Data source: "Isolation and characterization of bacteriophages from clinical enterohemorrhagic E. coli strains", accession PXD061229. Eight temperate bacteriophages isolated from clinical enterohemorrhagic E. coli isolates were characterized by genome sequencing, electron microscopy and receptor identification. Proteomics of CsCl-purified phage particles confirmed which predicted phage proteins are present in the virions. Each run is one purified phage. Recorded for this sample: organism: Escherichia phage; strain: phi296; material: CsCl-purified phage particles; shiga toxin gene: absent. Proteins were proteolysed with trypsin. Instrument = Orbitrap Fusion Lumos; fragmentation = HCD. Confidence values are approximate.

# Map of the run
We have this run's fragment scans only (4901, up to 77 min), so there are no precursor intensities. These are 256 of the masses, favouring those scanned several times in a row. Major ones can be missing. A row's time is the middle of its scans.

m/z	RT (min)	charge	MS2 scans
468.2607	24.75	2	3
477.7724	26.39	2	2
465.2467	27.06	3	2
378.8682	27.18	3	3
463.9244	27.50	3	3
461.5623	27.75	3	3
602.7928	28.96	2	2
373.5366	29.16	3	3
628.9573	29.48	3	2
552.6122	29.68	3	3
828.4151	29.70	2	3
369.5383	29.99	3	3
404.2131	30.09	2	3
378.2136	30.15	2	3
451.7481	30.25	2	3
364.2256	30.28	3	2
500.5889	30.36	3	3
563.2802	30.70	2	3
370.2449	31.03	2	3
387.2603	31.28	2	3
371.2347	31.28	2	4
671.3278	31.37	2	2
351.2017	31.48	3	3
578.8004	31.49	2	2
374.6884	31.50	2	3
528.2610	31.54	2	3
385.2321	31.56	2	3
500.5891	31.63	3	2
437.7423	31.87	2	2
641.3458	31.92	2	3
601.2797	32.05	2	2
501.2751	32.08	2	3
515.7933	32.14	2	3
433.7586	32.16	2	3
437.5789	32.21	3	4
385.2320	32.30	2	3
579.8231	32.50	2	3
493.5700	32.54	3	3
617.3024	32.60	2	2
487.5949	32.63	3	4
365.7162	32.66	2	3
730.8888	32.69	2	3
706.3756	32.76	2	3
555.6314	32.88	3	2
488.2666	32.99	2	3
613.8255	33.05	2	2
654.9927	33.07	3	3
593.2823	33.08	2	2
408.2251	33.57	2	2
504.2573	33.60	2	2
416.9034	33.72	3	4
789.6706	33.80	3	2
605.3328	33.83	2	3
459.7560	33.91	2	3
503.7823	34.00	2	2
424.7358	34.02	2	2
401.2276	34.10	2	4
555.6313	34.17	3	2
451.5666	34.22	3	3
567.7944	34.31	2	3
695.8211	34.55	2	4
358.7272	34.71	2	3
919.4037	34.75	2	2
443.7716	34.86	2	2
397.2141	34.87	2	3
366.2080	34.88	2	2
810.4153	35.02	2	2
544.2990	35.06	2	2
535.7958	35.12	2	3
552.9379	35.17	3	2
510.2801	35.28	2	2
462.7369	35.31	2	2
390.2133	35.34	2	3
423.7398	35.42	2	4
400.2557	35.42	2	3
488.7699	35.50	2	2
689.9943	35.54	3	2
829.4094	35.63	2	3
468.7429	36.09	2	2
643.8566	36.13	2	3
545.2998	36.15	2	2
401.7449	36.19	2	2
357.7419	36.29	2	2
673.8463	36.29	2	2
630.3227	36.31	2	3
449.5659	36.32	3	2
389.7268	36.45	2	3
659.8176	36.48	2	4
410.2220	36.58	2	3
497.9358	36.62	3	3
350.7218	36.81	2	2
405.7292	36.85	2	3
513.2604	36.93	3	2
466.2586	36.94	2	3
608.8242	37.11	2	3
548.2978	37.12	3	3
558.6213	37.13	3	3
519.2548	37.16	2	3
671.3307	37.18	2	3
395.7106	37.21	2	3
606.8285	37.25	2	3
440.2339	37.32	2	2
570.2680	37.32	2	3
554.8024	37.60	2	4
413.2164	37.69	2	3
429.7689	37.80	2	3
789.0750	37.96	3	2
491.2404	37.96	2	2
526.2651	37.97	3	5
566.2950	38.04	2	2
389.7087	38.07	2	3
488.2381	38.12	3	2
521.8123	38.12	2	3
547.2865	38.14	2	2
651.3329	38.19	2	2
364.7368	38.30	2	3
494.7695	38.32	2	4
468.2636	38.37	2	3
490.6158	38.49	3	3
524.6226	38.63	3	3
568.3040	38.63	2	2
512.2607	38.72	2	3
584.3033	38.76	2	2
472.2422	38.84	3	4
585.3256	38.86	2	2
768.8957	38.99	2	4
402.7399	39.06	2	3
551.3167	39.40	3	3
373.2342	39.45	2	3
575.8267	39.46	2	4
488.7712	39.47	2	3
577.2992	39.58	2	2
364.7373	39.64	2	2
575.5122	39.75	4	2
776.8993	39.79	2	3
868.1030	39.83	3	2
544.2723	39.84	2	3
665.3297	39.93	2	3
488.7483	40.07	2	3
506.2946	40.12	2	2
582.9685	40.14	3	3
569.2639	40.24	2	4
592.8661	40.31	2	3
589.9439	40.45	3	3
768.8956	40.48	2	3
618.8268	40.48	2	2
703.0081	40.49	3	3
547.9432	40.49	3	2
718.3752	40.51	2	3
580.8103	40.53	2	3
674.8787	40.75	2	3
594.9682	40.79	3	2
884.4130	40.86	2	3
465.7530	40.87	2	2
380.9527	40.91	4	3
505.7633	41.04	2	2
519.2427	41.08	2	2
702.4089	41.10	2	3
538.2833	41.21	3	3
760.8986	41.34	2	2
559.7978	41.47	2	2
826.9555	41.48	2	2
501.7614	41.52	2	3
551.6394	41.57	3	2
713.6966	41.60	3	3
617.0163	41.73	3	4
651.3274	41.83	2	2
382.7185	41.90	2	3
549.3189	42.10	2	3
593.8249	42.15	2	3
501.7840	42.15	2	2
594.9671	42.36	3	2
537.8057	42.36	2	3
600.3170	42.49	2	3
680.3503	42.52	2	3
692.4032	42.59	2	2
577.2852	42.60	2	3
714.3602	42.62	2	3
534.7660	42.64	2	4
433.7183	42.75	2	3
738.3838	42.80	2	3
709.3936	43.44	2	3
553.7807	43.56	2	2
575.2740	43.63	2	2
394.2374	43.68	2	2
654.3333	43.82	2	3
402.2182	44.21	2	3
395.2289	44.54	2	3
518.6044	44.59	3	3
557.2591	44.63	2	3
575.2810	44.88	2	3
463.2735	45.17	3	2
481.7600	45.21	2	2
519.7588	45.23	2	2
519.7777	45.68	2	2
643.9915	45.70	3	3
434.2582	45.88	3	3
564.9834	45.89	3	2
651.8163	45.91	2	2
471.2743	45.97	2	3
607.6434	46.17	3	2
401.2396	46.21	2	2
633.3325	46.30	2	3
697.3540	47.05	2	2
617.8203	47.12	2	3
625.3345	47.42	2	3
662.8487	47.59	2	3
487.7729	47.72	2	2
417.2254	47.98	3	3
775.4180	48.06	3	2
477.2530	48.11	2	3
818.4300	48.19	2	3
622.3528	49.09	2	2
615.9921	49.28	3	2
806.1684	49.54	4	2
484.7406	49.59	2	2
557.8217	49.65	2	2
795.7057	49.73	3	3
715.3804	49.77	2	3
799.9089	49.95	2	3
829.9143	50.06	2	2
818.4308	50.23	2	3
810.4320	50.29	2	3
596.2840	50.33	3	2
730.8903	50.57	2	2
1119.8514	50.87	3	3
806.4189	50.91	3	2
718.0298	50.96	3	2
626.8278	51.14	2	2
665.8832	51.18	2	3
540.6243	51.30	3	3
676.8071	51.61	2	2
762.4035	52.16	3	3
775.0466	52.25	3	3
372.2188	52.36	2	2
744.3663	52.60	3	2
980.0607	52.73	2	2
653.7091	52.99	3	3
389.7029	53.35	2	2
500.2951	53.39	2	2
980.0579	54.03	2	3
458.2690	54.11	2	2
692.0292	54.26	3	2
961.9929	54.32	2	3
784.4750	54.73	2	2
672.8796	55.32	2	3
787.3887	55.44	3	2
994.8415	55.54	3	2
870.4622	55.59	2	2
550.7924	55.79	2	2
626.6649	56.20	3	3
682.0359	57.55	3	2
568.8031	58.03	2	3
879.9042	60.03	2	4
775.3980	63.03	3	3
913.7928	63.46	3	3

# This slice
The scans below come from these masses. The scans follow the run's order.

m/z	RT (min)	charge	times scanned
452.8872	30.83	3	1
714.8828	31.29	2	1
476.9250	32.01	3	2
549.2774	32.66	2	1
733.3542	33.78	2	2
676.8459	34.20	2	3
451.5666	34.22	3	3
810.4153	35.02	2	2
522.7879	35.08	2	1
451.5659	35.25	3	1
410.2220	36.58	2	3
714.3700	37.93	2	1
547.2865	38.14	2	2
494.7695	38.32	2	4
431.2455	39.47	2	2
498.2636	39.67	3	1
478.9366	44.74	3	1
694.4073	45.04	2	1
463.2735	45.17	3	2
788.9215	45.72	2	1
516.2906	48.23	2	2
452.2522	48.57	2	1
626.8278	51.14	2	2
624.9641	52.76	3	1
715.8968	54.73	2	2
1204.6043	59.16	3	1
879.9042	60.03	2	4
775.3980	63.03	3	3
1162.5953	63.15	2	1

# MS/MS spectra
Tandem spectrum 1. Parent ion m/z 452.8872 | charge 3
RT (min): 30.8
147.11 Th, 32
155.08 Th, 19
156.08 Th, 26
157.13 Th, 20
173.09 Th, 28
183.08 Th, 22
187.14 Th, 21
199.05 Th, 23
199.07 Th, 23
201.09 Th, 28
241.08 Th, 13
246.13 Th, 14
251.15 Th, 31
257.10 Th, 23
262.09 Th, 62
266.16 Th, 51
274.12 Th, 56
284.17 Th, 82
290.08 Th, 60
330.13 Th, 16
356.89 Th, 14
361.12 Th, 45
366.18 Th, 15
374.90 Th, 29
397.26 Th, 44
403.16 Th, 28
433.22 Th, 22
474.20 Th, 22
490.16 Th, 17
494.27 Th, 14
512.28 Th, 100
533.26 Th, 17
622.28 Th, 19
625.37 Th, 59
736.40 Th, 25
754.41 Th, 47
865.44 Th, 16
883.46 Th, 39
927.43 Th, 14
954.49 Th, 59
Plausible peptides:
1. LC[Carbamidomethyl]EAEELDIHK: very high
Interpreted peaks: {"y1": 147.11, "y2": 284.17, "y3": 397.26, "y4": 512.28, "y5": 625.37, "y6": 754.41, "y7": 883.46, "y8": 954.49, "y10²⁺": 622.28, "b2": 274.12, "b3": 403.16, "b4": 474.20, "y2-H2O": 266.16, "y4-H2O": 494.27, "y6-H2O": 736.40, "y7-H2O": 865.44, "y7-H2O²⁺": 433.22, "y9-H2O²⁺": 533.26, "a2": 246.13, "internal-EA-CO": 173.09, "internal-EA-H2O": 183.08, "internal-EA": 201.09, "internal-IH": 251.15, "internal-C[Carbamidomethyl]E-CO": 262.09, "internal-C[Carbamidomethyl]E": 290.08, "internal-EAE": 330.13, "internal-C[Carbamidomethyl]EA": 361.12, "internal-DIH": 366.18, "internal-C[Carbamidomethyl]EAE": 490.16}

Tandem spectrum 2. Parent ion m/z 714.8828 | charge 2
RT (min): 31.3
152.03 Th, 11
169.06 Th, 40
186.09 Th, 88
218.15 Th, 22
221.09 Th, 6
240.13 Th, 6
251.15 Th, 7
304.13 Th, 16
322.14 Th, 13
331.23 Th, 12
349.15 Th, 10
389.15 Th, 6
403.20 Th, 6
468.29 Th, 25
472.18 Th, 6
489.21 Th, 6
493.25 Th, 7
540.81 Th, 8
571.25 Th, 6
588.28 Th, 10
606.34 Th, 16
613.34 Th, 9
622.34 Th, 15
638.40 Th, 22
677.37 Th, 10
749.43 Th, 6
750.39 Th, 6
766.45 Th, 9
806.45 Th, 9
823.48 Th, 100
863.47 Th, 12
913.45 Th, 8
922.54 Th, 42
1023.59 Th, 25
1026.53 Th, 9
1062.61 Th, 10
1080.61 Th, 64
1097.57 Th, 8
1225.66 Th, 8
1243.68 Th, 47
Plausible peptides:
1. GQYGTVGQGLHIAK: very high
Interpreted peaks: {"y2": 218.15, "y3": 331.23, "y4": 468.29, "y6": 638.40, "y7": 766.45, "y8": 823.48, "y9": 922.54, "y10": 1023.59, "y11": 1080.61, "y11²⁺": 540.81, "y12": 1243.68, "y12²⁺": 622.34, "b2": 186.09, "b3": 349.15, "y7-NH3": 749.43, "y8-NH3": 806.45, "y11-H2O": 1062.61, "y12-H2O": 1225.66, "y12-H2O²⁺": 613.34, "y13-H2O²⁺": 677.37, "b2-NH3": 169.06, "b4-NH3": 389.15, "b5-H2O": 489.21, "b6-H2O": 588.28, "internal-YG": 221.09, "internal-LH": 251.15, "internal-YGT-H2O": 304.13, "internal-YGT": 322.14}

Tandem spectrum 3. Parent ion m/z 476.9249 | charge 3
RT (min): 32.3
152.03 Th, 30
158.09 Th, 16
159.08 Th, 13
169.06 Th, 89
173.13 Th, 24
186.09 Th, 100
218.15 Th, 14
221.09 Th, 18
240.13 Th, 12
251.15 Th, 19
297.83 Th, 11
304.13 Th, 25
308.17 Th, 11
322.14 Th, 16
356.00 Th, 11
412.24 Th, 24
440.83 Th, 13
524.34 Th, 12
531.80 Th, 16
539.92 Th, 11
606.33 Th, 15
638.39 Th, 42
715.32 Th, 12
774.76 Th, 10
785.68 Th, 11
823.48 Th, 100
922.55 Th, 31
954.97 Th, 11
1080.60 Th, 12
Same neutral mass as scan 2, in a different charge state. Shared peaks include scan 2's b2, y2, y6, y8, y9 and y11.
Plausible peptides:
1. GQYGTVGQGLHIAK: high
Interpreted peaks: {"y2": 218.15, "y6": 638.39, "y8": 823.48, "y8²⁺": 412.24, "y9": 922.55, "y11": 1080.60, "b2": 186.09, "y11-H2O²⁺": 531.80, "b2-NH3": 169.06, "a2": 158.09, "internal-GT": 159.08, "internal-YG": 221.09, "internal-LH": 251.15, "internal-YGT-H2O": 304.13, "internal-GLH": 308.17, "internal-YGT": 322.14}

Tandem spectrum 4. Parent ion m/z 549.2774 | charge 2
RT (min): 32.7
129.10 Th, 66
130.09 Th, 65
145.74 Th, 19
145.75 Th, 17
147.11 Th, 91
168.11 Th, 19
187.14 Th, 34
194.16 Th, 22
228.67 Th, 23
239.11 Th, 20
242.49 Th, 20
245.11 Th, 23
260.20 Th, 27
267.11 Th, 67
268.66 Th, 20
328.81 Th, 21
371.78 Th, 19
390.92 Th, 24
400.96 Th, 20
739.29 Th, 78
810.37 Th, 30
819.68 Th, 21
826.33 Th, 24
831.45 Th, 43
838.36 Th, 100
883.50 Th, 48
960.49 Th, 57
Plausible peptides:
1. HEELDDVLK: very high
Interpreted peaks: {"y1": 147.11, "y2": 260.20, "y7": 831.45, "y8": 960.49, "b2": 267.11, "b6": 739.29, "b7": 838.36, "y1-H2O": 129.10, "y1-NH3": 130.09, "a2": 239.11}

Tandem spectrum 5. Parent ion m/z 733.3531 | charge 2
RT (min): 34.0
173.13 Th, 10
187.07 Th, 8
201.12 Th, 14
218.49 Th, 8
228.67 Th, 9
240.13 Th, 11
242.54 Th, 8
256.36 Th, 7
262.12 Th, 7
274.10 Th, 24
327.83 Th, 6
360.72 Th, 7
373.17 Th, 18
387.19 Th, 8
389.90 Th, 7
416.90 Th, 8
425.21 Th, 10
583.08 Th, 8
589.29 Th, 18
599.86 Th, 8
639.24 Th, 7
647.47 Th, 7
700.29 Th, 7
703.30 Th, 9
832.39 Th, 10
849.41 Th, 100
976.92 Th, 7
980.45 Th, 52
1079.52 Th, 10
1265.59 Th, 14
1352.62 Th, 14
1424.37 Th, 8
Plausible peptides:
1. ISGEVMPYADQQK: very high
Interpreted peaks: {"y5": 589.29, "y7": 849.41, "y7²⁺": 425.21, "y8": 980.45, "y9": 1079.52, "y11": 1265.59, "y12": 1352.62, "b2": 201.12, "b4": 387.19, "y7-NH3": 832.39, "b3-H2O": 240.13, "a2": 173.13, "internal-GE": 187.07, "internal-SGE": 274.10, "internal-SGEV": 373.17}

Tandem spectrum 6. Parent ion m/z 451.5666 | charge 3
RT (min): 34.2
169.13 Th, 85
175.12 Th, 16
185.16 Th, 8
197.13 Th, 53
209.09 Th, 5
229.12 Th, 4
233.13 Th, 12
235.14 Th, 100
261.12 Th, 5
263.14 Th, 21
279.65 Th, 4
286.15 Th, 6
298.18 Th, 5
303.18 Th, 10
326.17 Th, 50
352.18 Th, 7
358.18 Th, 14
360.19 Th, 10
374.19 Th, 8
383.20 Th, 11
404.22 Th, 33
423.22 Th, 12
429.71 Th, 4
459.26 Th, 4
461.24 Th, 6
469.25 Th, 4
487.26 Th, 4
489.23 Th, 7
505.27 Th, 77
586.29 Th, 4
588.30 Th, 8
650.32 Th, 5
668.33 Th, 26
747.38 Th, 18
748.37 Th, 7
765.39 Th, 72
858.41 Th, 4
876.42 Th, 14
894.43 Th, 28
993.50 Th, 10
Plausible peptides:
1. YVPVEPYTTQR: very high
Interpreted peaks: {"y1": 175.12, "y2": 303.18, "y3": 404.22, "y4": 505.27, "y5": 668.33, "y6": 765.39, "y6²⁺": 383.20, "y7": 894.43, "y8": 993.50, "b2": 263.14, "b3": 360.19, "b4": 459.26, "b5": 588.30, "y2-NH3": 286.15, "y4-H2O": 487.26, "y5-H2O": 650.32, "y6-H2O": 747.38, "y6-H2O²⁺": 374.19, "y7-H2O": 876.42, "a2": 235.14, "internal-VP-CO": 169.13, "internal-VP": 197.13, "internal-VE": 229.12, "internal-PY-CO": 233.13, "internal-PY": 261.12, "internal-PVE": 326.17, "internal-PVEP": 423.22, "internal-VEPY": 489.23, "internal-PVEPY": 586.29}

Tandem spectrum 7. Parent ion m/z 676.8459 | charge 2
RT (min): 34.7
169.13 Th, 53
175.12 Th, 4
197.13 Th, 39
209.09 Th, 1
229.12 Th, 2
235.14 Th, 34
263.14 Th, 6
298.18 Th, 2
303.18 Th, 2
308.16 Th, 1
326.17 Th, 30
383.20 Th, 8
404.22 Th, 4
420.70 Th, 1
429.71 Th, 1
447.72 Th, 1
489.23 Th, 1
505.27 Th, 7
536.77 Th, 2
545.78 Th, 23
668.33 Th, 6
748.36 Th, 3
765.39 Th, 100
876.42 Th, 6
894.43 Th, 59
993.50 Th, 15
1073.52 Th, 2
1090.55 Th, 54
Same neutral mass as scan 6, in a different charge state and at about the same time. The peaks in common include that scan's y2, y3, y4, y5, y6, y6²⁺, y7 and y8.
Plausible peptides:
1. YVPVEPYTTQR: very high
Interpreted peaks: {"y1": 175.12, "y2": 303.18, "y3": 404.22, "y4": 505.27, "y5": 668.33, "y6": 765.39, "y6²⁺": 383.20, "y7": 894.43, "y7²⁺": 447.72, "y8": 993.50, "y9": 1090.55, "y9²⁺": 545.78, "b2": 263.14, "y6-NH3": 748.36, "y7-H2O": 876.42, "y9-NH3": 1073.52, "y9-H2O²⁺": 536.77, "a2": 235.14, "internal-VP-CO": 169.13, "internal-VP": 197.13, "internal-VE": 229.12, "internal-PVE-H2O": 308.16, "internal-PVE": 326.17, "internal-VEPY": 489.23}

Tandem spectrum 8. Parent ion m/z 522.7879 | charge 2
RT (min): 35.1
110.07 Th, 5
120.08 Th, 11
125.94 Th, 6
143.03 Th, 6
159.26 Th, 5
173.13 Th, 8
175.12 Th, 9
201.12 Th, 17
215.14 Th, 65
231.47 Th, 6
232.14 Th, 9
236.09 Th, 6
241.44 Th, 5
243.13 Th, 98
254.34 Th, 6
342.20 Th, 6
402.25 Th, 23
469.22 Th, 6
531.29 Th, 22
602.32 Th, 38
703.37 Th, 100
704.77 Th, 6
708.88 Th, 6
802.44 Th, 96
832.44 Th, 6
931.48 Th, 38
Plausible peptides:
1. IEVTAEGIGR: very high
Interpreted peaks: {"y1": 175.12, "y2": 232.14, "y4": 402.25, "y5": 531.29, "y6": 602.32, "y7": 703.37, "y8": 802.44, "y9": 931.48, "b2": 243.13, "b3": 342.20, "a2": 215.14, "internal-VT-CO": 173.13, "internal-VT": 201.12}

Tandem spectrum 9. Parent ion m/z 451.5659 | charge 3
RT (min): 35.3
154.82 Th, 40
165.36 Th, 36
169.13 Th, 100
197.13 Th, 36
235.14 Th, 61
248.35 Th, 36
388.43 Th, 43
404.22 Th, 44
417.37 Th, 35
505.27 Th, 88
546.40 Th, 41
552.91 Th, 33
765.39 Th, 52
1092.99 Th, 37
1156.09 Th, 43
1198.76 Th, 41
The same neutral mass as scan 7, in a different charge state. Recurring here: scan 7's y3, y4 and y6.
Plausible peptides:
1. YVPVEPYTTQR: high
Interpreted peaks: {"y3": 404.22, "y4": 505.27, "y6": 765.39, "a2": 235.14}

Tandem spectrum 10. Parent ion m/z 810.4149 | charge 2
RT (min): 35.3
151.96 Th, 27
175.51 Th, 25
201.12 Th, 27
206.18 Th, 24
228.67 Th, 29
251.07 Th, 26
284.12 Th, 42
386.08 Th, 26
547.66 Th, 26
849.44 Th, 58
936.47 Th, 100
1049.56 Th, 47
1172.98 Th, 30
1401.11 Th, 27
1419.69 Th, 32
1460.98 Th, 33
Plausible peptides:
1. TVSPDALSGTSASAVTR: high
Interpreted peaks: {"y9": 849.44, "y10": 936.47, "y11": 1049.56, "y15": 1419.69, "b2": 201.12, "internal-PDA": 284.12}

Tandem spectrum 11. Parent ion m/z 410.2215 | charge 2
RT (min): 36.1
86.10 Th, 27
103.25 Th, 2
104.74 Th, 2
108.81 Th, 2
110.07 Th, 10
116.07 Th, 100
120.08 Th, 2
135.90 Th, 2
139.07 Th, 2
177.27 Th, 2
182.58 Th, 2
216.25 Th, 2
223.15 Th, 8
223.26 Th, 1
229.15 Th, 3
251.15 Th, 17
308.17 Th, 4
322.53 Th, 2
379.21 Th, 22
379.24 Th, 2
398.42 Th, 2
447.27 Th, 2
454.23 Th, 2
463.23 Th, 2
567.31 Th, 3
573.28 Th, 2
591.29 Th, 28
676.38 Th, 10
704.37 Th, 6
Plausible peptides:
1. HLGAPDLP: very high
Interpreted peaks: {"y1": 116.07, "y2": 229.15, "b2": 251.15, "b3": 308.17, "b4": 379.21, "b6": 591.29, "b7": 704.37, "b6-H2O": 573.28, "a2": 223.15, "a7": 676.38, "Imm-L/I": 86.10, "Imm-H": 110.07}

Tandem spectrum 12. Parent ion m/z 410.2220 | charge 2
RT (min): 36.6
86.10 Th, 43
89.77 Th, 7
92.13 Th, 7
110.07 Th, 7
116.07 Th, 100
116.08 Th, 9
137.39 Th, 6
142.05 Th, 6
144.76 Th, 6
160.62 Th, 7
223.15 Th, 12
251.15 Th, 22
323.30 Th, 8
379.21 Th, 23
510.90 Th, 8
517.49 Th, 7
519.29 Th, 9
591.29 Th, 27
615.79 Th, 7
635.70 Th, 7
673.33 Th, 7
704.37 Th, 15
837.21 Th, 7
Same precursor as scan 11. Shared peaks include that scan's b2, b4, b6, b7 and y1.
Plausible peptides:
1. HLGAPDLP: very high
Interpreted peaks: {"y1": 116.07, "b2": 251.15, "b4": 379.21, "b6": 591.29, "b7": 704.37, "a2": 223.15, "Imm-L/I": 86.10, "Imm-H": 110.07}

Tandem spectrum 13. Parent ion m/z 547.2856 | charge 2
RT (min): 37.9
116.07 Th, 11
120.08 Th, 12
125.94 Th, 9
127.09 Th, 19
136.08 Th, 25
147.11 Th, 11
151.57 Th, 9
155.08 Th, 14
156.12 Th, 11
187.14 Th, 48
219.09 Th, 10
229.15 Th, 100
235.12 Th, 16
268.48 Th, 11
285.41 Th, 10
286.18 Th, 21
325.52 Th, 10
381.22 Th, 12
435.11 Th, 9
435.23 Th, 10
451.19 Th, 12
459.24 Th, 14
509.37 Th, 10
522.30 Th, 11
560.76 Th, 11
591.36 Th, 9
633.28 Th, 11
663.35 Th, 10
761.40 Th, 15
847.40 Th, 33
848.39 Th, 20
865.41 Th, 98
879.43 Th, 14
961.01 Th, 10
Plausible peptides:
1. TLGHLNGDGPL: moderate
Interpreted peaks: {"y2": 229.15, "y3": 286.18, "y9": 879.43, "b5": 522.30, "b9": 865.41, "b9-H2O": 847.40, "b9-NH3": 848.39, "a2": 187.14, "internal-GP-CO": 127.09, "internal-GP": 155.08}

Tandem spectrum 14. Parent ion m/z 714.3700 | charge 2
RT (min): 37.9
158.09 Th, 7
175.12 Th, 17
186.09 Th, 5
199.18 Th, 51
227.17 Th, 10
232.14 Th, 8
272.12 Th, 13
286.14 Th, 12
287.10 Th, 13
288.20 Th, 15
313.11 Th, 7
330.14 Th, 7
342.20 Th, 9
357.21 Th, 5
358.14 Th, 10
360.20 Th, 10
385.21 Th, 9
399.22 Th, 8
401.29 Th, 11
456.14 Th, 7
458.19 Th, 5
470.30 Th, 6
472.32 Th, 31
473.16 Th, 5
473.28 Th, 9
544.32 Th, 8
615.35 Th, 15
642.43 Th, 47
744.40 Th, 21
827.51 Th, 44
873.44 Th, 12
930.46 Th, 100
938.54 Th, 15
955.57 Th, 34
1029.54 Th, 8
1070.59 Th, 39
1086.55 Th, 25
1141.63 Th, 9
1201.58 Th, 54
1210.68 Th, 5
Plausible peptides:
1. IIDGVGEEAAIQGR: high
Interpreted peaks: {"y1": 175.12, "y2": 232.14, "y3": 360.20, "y4": 473.28, "y5": 544.32, "y6": 615.35, "y7": 744.40, "y8": 873.44, "y9": 930.46, "y10": 1029.54, "y11": 1086.55, "y12": 1201.58, "b2": 227.17, "b3": 342.20, "b4": 399.22, "y1-NH3": 158.09, "a2": 199.18, "internal-QG": 186.09, "internal-DGV": 272.12, "internal-IDG": 286.14, "internal-IDGV": 385.21}

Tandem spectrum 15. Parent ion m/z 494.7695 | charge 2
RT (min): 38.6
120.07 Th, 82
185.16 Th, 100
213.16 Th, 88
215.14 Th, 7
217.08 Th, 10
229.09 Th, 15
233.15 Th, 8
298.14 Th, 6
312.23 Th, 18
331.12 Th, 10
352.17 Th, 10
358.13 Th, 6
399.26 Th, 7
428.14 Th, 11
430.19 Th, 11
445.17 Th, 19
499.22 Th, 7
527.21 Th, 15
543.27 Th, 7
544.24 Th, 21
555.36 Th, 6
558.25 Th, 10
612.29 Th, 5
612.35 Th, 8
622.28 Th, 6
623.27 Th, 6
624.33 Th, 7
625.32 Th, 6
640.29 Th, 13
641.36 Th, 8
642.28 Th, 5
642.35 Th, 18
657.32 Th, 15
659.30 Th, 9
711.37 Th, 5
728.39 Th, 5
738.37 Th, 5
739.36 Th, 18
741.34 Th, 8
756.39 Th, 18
Plausible peptides:
1. VLVSENNLT: very high
Interpreted peaks: {"y1": 120.07, "y2": 233.15, "b2": 213.16, "b3": 312.23, "b4": 399.26, "b6": 642.35, "b7": 756.39, "y2-H2O": 215.14, "y6-H2O": 659.30, "b6-H2O": 624.33, "b6-NH3": 625.32, "b7-H2O": 738.37, "b7-NH3": 739.36, "a2": 185.16, "a7": 728.39, "internal-SE": 217.08, "internal-NN": 229.09, "internal-SEN": 331.12, "internal-ENN": 358.13, "internal-VSEN": 430.19, "internal-SENN": 445.17}

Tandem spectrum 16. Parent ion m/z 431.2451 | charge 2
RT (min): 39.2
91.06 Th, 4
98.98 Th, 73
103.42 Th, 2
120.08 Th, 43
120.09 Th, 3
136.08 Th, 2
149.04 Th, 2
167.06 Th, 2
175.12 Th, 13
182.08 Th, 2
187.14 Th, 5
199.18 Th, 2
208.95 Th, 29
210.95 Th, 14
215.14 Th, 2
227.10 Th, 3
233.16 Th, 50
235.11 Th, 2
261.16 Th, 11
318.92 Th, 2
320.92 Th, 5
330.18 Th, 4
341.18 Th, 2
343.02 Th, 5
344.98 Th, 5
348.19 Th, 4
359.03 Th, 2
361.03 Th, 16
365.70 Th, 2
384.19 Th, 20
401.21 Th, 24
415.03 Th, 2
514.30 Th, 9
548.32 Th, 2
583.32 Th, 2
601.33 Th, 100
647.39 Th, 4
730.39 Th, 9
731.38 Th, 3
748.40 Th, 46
Plausible peptides:
1. IFSLPER: high
Interpreted peaks: {"y1": 175.12, "y3": 401.21, "y4": 514.30, "y5": 601.33, "y6": 748.40, "b2": 261.16, "b3": 348.19, "y3-NH3": 384.19, "y5-H2O": 583.32, "y6-H2O": 730.39, "y6-H2O²⁺": 365.70, "b3-H2O": 330.18, "a2": 233.16, "internal-PE": 227.10, "internal-FS": 235.11, "Imm-F": 120.08}

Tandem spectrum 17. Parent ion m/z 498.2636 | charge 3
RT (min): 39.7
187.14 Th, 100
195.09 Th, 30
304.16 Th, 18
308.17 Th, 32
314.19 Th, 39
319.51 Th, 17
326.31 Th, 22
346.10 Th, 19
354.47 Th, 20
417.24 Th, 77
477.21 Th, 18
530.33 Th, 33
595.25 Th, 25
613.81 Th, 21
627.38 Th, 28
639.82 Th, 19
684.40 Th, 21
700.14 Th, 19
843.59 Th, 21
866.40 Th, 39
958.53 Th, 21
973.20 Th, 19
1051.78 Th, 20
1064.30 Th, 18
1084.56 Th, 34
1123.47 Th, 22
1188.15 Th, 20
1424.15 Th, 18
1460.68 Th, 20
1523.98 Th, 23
Plausible peptides:
1. TLGHLN[Deamidated]GDGPLLER: high
Interpreted peaks: {"y2": 304.16, "y3": 417.24, "y4": 530.33, "y5": 627.38, "y5²⁺": 314.19, "y6": 684.40, "y10": 1084.56, "y12²⁺": 639.82, "b9": 866.40, "a2": 187.14, "internal-GH": 195.09, "internal-LGH": 308.17}

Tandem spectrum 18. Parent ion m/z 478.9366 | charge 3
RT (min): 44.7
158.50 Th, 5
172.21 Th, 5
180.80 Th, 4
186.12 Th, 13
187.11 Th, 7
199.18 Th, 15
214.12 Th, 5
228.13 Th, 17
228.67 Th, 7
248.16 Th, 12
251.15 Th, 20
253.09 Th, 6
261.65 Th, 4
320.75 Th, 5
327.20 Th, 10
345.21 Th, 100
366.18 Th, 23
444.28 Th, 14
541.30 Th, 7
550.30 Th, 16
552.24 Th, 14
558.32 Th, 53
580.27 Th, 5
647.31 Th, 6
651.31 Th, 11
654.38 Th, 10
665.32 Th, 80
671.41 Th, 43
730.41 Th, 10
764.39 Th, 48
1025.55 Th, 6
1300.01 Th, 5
Plausible peptides:
1. LHDLADVLNVPTK: very high
Interpreted peaks: {"y2": 248.16, "y3": 345.21, "y4": 444.28, "y5": 558.32, "y6": 671.41, "b2": 251.15, "b3": 366.18, "b5": 550.30, "b6": 665.32, "b7": 764.39, "y3-H2O": 327.20, "y5-NH3": 541.30, "y6-NH3": 654.38, "b6-H2O": 647.31, "internal-NV-CO": 186.12, "internal-NV": 214.12, "internal-LN": 228.13, "internal-HD": 253.09}

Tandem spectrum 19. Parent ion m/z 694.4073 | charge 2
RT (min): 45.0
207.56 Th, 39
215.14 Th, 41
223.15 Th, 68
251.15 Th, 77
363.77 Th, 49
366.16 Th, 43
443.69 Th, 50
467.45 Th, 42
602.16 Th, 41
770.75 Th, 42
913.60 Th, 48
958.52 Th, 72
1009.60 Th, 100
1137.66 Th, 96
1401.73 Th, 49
Plausible peptides:
1. HLGAPDLPLVISR: low
Interpreted peaks: {"y9": 1009.60, "y11": 1137.66, "b2": 251.15, "a2": 223.15}

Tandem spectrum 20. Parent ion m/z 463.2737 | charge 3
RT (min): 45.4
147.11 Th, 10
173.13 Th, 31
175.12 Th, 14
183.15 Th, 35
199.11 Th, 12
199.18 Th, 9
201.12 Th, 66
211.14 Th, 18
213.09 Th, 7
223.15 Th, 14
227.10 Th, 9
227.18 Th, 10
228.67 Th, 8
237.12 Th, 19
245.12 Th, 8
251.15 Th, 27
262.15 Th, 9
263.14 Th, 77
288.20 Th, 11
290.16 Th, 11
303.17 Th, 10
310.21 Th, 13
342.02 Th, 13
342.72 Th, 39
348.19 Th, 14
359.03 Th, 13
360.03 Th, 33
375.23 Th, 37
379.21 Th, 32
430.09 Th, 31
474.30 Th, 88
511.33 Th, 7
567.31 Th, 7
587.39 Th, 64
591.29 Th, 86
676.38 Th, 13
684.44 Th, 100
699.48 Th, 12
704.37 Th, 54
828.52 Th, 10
Compared with scan 12, the neutral mass is about 568.37 Da heavier. Recurring here: that scan's b2, b4, b6 and b7. Shifted by that mass: scan 12's y1 to 684.44 (y6 here).
Plausible peptides:
1. HLGAPDLPLVISR: very high
Interpreted peaks: {"y1": 175.12, "y2": 262.15, "y3": 375.23, "y4": 474.30, "y5": 587.39, "y6": 684.44, "y6²⁺": 342.72, "b2": 251.15, "b4": 379.21, "b6": 591.29, "b7": 704.37, "y2-NH3": 245.12, "b3-H2O": 290.16, "a2": 223.15, "a7": 676.38, "internal-IS-CO": 173.13, "internal-LP-CO": 183.15, "internal-IS": 201.12, "internal-LP": 211.14, "internal-PD": 213.09, "internal-PLV": 310.21}

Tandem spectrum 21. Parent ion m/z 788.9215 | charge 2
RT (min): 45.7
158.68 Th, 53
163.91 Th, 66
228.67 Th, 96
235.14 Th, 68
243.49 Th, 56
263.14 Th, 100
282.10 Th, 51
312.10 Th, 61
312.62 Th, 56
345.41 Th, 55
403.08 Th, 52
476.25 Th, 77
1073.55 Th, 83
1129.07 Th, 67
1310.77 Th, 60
Plausible peptides:
1. YVAGLQDVAALGSGQK: low
Interpreted peaks: {"y5": 476.25, "y11": 1073.55, "b2": 263.14, "a2": 235.14}

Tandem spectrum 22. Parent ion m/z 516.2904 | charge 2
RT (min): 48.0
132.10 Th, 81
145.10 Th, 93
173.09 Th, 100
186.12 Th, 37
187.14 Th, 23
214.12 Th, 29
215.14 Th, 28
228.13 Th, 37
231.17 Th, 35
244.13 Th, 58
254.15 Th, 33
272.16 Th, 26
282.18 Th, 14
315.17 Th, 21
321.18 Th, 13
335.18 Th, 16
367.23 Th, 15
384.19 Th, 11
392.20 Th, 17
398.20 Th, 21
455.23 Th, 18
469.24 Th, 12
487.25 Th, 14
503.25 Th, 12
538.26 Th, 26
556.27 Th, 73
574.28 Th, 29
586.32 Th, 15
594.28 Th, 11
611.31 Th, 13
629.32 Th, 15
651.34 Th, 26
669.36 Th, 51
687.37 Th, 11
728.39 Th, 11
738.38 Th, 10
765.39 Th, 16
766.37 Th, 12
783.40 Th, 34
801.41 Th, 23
Plausible peptides:
1. TAAATGTLNVL: very high
Interpreted peaks: {"y1": 132.10, "y2": 231.17, "b2": 173.09, "b3": 244.13, "b4": 315.17, "b7": 574.28, "b8": 687.37, "b9": 801.41, "b5-H2O": 398.20, "b6-H2O": 455.23, "b7-H2O": 556.27, "b8-H2O": 669.36, "b9-H2O": 783.40, "a2": 145.10, "internal-NV-CO": 186.12, "internal-TL-CO": 187.14, "internal-NV": 214.12, "internal-TL": 215.14, "internal-LN": 228.13, "internal-GTL-H2O": 254.15, "internal-GTL": 272.16}

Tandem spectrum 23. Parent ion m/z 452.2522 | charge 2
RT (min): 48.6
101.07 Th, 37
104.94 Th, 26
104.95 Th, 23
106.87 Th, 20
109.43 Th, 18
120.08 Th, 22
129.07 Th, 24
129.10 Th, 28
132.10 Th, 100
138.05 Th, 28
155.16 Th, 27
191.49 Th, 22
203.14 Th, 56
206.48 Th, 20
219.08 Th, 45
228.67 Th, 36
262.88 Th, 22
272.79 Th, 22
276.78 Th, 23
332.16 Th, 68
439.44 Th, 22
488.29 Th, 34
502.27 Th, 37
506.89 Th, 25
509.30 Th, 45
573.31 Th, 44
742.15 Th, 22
Plausible peptides:
1. AM[Oxidation]LLGAQAL: very high
Interpreted peaks: {"y1": 132.10, "y2": 203.14, "b2": 219.08, "b3": 332.16, "b5": 502.27, "b6": 573.31, "b6-CH4SO": 509.30, "Imm-Q": 101.07}

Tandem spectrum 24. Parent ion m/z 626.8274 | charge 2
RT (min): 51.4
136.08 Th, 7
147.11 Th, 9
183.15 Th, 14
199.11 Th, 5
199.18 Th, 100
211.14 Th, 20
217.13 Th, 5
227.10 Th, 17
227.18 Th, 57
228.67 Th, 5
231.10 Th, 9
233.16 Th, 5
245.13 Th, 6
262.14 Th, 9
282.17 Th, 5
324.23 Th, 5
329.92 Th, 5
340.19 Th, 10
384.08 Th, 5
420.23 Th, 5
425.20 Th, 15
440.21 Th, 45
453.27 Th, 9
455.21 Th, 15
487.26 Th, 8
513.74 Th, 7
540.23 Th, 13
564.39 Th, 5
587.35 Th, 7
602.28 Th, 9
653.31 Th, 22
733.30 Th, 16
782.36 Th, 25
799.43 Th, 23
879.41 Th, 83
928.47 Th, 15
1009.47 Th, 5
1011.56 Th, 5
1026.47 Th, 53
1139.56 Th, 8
Plausible peptides:
1. IIFPEIDYDK: very high
Interpreted peaks: {"y1": 147.11, "y2": 262.14, "y3": 425.20, "y4": 540.23, "y5": 653.31, "y6": 782.36, "y7": 879.41, "y7²⁺": 440.21, "y8": 1026.47, "y8²⁺": 513.74, "y9": 1139.56, "b2": 227.18, "a2": 199.18, "internal-PE-CO": 199.11, "internal-FP-CO": 217.13, "internal-PE": 227.10, "internal-FP": 245.13, "internal-PEI": 340.19, "internal-PEID": 455.21, "internal-IFPE": 487.26, "internal-PEIDYD": 733.30, "Imm-Y": 136.08}

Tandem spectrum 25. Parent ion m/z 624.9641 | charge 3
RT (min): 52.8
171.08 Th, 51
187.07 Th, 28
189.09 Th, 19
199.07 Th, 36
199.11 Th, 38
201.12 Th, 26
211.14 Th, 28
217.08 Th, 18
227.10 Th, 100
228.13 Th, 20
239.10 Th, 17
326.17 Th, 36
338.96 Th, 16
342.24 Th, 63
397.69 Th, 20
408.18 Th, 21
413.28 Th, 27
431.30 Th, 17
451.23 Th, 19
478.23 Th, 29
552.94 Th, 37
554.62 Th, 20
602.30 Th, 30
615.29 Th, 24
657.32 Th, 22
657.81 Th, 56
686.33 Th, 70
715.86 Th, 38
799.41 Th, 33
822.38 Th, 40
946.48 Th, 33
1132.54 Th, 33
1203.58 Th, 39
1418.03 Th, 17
Plausible peptides:
1. ESPEVQAGEFLAHMAEK: very high
Interpreted peaks: {"y4": 478.23, "y5": 615.29, "y6": 686.33, "y7": 799.41, "y8": 946.48, "y10": 1132.54, "y11": 1203.58, "y11²⁺": 602.30, "y13²⁺": 715.86, "y15³⁺": 552.94, "b2": 217.08, "y12-H2O²⁺": 657.32, "y12-NH3²⁺": 657.81, "b2-H2O": 199.07, "a2": 189.09, "internal-GE": 187.07, "internal-PE-CO": 199.11, "internal-PE": 227.10, "internal-VQ": 228.13, "internal-PEV": 326.17}

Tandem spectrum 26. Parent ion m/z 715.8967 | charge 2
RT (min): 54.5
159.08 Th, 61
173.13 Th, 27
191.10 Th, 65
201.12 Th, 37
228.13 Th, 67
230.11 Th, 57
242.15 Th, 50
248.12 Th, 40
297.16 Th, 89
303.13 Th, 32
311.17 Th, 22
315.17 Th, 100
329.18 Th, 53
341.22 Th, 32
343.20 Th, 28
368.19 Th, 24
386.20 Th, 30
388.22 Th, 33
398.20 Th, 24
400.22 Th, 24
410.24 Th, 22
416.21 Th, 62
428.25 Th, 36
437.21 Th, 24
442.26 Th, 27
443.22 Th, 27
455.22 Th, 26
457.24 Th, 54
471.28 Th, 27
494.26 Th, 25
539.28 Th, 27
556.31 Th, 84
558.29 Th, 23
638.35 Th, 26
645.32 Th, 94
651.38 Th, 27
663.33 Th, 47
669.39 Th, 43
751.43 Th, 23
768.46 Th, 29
Plausible peptides:
1. INSLQLVSTGGLGTA: very high
Interpreted peaks: {"y2": 191.10, "y3": 248.12, "y8": 663.33, "b2": 228.13, "b3": 315.17, "b4": 428.25, "b5": 556.31, "b6": 669.39, "b7": 768.46, "y3-H2O": 230.11, "y4-H2O": 343.20, "y5-H2O": 400.22, "y6-H2O": 457.24, "y7-H2O": 558.29, "y8-H2O": 645.32, "b3-H2O": 297.16, "b4-H2O": 410.24, "b5-NH3": 539.28, "b6-H2O": 651.38, "b7-NH3": 751.43, "internal-TG": 159.08, "internal-SL-CO": 173.13, "internal-SL": 201.12, "internal-LQ": 242.15, "internal-STGG": 303.13, "internal-SLQ-H2O": 311.17, "internal-SLQ": 329.18, "internal-QLV": 341.22, "internal-SLQL": 442.26, "internal-NSLQ": 443.22}

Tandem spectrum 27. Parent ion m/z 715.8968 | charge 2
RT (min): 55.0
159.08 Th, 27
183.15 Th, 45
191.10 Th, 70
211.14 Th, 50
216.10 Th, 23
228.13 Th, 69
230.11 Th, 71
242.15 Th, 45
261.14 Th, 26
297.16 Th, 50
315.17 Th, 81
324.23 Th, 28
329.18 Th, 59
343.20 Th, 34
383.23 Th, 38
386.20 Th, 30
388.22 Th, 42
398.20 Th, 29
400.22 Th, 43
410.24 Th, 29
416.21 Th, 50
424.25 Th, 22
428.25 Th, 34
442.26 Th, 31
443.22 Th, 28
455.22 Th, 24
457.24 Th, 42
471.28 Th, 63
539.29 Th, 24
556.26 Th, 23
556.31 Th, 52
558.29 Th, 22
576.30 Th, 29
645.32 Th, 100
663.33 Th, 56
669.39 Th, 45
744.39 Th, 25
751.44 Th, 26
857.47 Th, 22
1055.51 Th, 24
The same precursor as scan 26. Shared peaks include that scan's b2, b3, b4, b5, b6, y2 and y8.
Plausible peptides:
1. INSLQLVSTGGLGTA: very high
Interpreted peaks: {"y2": 191.10, "y7": 576.30, "y8": 663.33, "b2": 228.13, "b3": 315.17, "b4": 428.25, "b5": 556.31, "b6": 669.39, "y3-H2O": 230.11, "y4-H2O": 343.20, "y5-H2O": 400.22, "y6-H2O": 457.24, "y7-H2O": 558.29, "y8-H2O": 645.32, "y9-H2O": 744.39, "y10-H2O": 857.47, "b3-H2O": 297.16, "b4-H2O": 410.24, "b5-NH3": 539.29, "b7-NH3": 751.44, "internal-TG": 159.08, "internal-TGG": 216.10, "internal-LQ": 242.15, "internal-SLQ": 329.18, "internal-SLQL": 442.26, "internal-NSLQ": 443.22}

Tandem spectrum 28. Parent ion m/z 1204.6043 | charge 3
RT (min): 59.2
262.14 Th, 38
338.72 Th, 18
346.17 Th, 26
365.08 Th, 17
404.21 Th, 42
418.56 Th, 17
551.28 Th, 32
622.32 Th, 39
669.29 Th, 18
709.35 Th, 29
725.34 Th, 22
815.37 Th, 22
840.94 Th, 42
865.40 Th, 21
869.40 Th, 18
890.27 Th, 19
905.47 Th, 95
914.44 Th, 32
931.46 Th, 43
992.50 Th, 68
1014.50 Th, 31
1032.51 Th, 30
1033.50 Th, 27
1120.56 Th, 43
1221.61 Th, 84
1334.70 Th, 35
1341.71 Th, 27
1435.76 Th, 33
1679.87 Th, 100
Plausible peptides:
1. FAGNNSLQVTPVIDGQDGTPFTLTQSPVSAFSADK picked at isotope +2: low
Interpreted peaks: {"y2": 262.14, "y7": 725.34, "b9": 931.46, "b10": 1032.51, "b13": 1341.71, "b8-NH3": 815.37, "b9-NH3": 914.44, "b10-H2O": 1014.50, "internal-TPF": 346.17}

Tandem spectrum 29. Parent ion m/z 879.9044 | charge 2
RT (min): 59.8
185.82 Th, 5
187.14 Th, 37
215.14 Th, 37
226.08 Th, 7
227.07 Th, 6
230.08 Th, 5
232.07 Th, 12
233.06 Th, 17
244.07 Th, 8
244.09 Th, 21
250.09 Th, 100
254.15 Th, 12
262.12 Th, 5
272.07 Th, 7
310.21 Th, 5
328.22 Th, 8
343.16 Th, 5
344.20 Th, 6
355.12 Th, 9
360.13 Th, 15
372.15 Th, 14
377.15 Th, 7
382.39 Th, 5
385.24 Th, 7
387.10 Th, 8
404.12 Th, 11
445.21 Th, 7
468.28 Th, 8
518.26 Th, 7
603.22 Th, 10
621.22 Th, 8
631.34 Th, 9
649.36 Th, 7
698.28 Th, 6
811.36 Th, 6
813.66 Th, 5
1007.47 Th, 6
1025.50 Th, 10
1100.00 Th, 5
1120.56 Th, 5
Plausible peptides:
1. TLLGTYFNDLQDQC[Carbamidomethyl]A: very high
Interpreted peaks: {"y2": 250.09, "y5": 621.22, "b2": 215.14, "b3": 328.22, "b4": 385.24, "b6": 649.36, "b9": 1025.50, "y2-H2O": 232.07, "y3-H2O": 360.13, "y5-H2O": 603.22, "b3-H2O": 310.21, "b5-H2O": 468.28, "b6-H2O": 631.34, "b9-H2O": 1007.47, "b10-H2O": 1120.56, "a2": 187.14, "internal-ND": 230.08, "internal-QD": 244.09, "internal-FN": 262.12, "internal-NDL": 343.16, "internal-QDQ": 372.15, "internal-FND": 377.15, "internal-DQC[Carbamidomethyl]": 404.12}

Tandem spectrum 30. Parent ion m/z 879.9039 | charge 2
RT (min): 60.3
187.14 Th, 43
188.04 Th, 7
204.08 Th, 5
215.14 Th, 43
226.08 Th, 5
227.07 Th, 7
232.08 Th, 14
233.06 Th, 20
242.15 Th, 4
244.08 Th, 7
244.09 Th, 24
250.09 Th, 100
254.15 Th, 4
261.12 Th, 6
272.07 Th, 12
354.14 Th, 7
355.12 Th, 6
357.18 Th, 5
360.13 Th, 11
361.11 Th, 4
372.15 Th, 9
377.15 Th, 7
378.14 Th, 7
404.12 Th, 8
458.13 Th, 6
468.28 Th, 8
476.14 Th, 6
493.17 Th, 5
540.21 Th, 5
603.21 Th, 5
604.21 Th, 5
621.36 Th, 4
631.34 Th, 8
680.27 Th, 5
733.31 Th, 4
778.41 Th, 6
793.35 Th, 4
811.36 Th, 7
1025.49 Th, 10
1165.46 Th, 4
Same precursor as scan 29. Recurring here: scan 29's b2, b9 and y2.
Plausible peptides:
1. TLLGTYFNDLQDQC[Carbamidomethyl]A: high
Interpreted peaks: {"y2": 250.09, "y3": 378.14, "y4": 493.17, "b2": 215.14, "b9": 1025.49, "y2-H2O": 232.08, "y3-H2O": 360.13, "y3-NH3": 361.11, "y4-NH3": 476.14, "y5-H2O": 603.21, "y5-NH3": 604.21, "b5-H2O": 468.28, "b6-H2O": 631.34, "b7-H2O": 778.41, "a2": 187.14, "internal-LQ": 242.15, "internal-QD": 244.09, "internal-DLQ": 357.18, "internal-QDQ": 372.15, "internal-FND": 377.15, "internal-DQC[Carbamidomethyl]": 404.12, "internal-YFND": 540.21}

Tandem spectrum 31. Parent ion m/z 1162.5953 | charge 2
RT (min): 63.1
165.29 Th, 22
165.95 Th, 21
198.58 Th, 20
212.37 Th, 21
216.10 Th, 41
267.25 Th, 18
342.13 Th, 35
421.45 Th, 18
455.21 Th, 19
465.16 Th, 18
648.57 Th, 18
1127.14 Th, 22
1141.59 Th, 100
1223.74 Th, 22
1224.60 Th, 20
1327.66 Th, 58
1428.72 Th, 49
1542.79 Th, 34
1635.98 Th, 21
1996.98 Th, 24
Plausible peptides:
1. SQIPDELLTWPEEVAAGALER: low
Interpreted peaks: {"y11": 1141.59, "y12": 1327.66, "y13": 1428.72, "b2": 216.10, "internal-PDE": 342.13, "internal-IPDE": 455.21}

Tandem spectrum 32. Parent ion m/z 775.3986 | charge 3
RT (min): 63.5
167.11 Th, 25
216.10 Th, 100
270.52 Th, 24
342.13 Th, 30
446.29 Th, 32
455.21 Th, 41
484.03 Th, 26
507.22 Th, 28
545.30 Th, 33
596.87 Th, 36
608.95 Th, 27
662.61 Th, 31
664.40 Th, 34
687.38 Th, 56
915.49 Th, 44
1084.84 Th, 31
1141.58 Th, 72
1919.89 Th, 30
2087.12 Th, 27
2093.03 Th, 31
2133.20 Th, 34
Plausible peptides:
1. SQIPDELLTWPEEVAAGALER: high
Interpreted peaks: {"y5": 545.30, "y7": 687.38, "y9": 915.49, "y11": 1141.58, "b2": 216.10, "internal-PDE": 342.13, "internal-IPDE": 455.21}

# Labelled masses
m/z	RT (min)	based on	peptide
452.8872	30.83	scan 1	LC[Carbamidomethyl]EAEELDIHK
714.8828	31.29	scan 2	GQYGTVGQGLHIAK
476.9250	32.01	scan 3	GQYGTVGQGLHIAK
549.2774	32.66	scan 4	HEELDDVLK
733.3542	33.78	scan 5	ISGEVMPYADQQK
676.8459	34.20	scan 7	YVPVEPYTTQR
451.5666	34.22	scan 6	YVPVEPYTTQR
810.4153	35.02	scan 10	TVSPDALSGTSASAVTR
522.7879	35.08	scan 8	IEVTAEGIGR
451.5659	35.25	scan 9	YVPVEPYTTQR
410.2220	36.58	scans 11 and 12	HLGAPDLP
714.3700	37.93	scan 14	IIDGVGEEAAIQGR
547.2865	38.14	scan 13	TLGHLNGDGPL (uncertain)
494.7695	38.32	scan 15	VLVSENNLT
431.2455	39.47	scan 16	IFSLPER
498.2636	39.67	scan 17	TLGHLN[Deamidated]GDGPLLER
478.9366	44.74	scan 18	LHDLADVLNVPTK
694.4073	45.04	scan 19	HLGAPDLPLVISR (uncertain)
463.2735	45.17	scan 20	HLGAPDLPLVISR
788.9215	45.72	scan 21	YVAGLQDVAALGSGQK (uncertain)
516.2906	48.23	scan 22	TAAATGTLNVL
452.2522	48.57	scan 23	AM[Oxidation]LLGAQAL
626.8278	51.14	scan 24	IIFPEIDYDK
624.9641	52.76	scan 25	ESPEVQAGEFLAHMAEK
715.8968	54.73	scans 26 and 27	INSLQLVSTGGLGTA
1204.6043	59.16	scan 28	FAGNNSLQVTPVIDGQDGTPFTLTQSPVSAFSADK picked at isotope +2 (uncertain)
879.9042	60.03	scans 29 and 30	TLLGTYFNDLQDQC[Carbamidomethyl]A
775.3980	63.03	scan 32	SQIPDELLTWPEEVAAGALER
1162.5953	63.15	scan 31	SQIPDELLTWPEEVAAGALER (uncertain)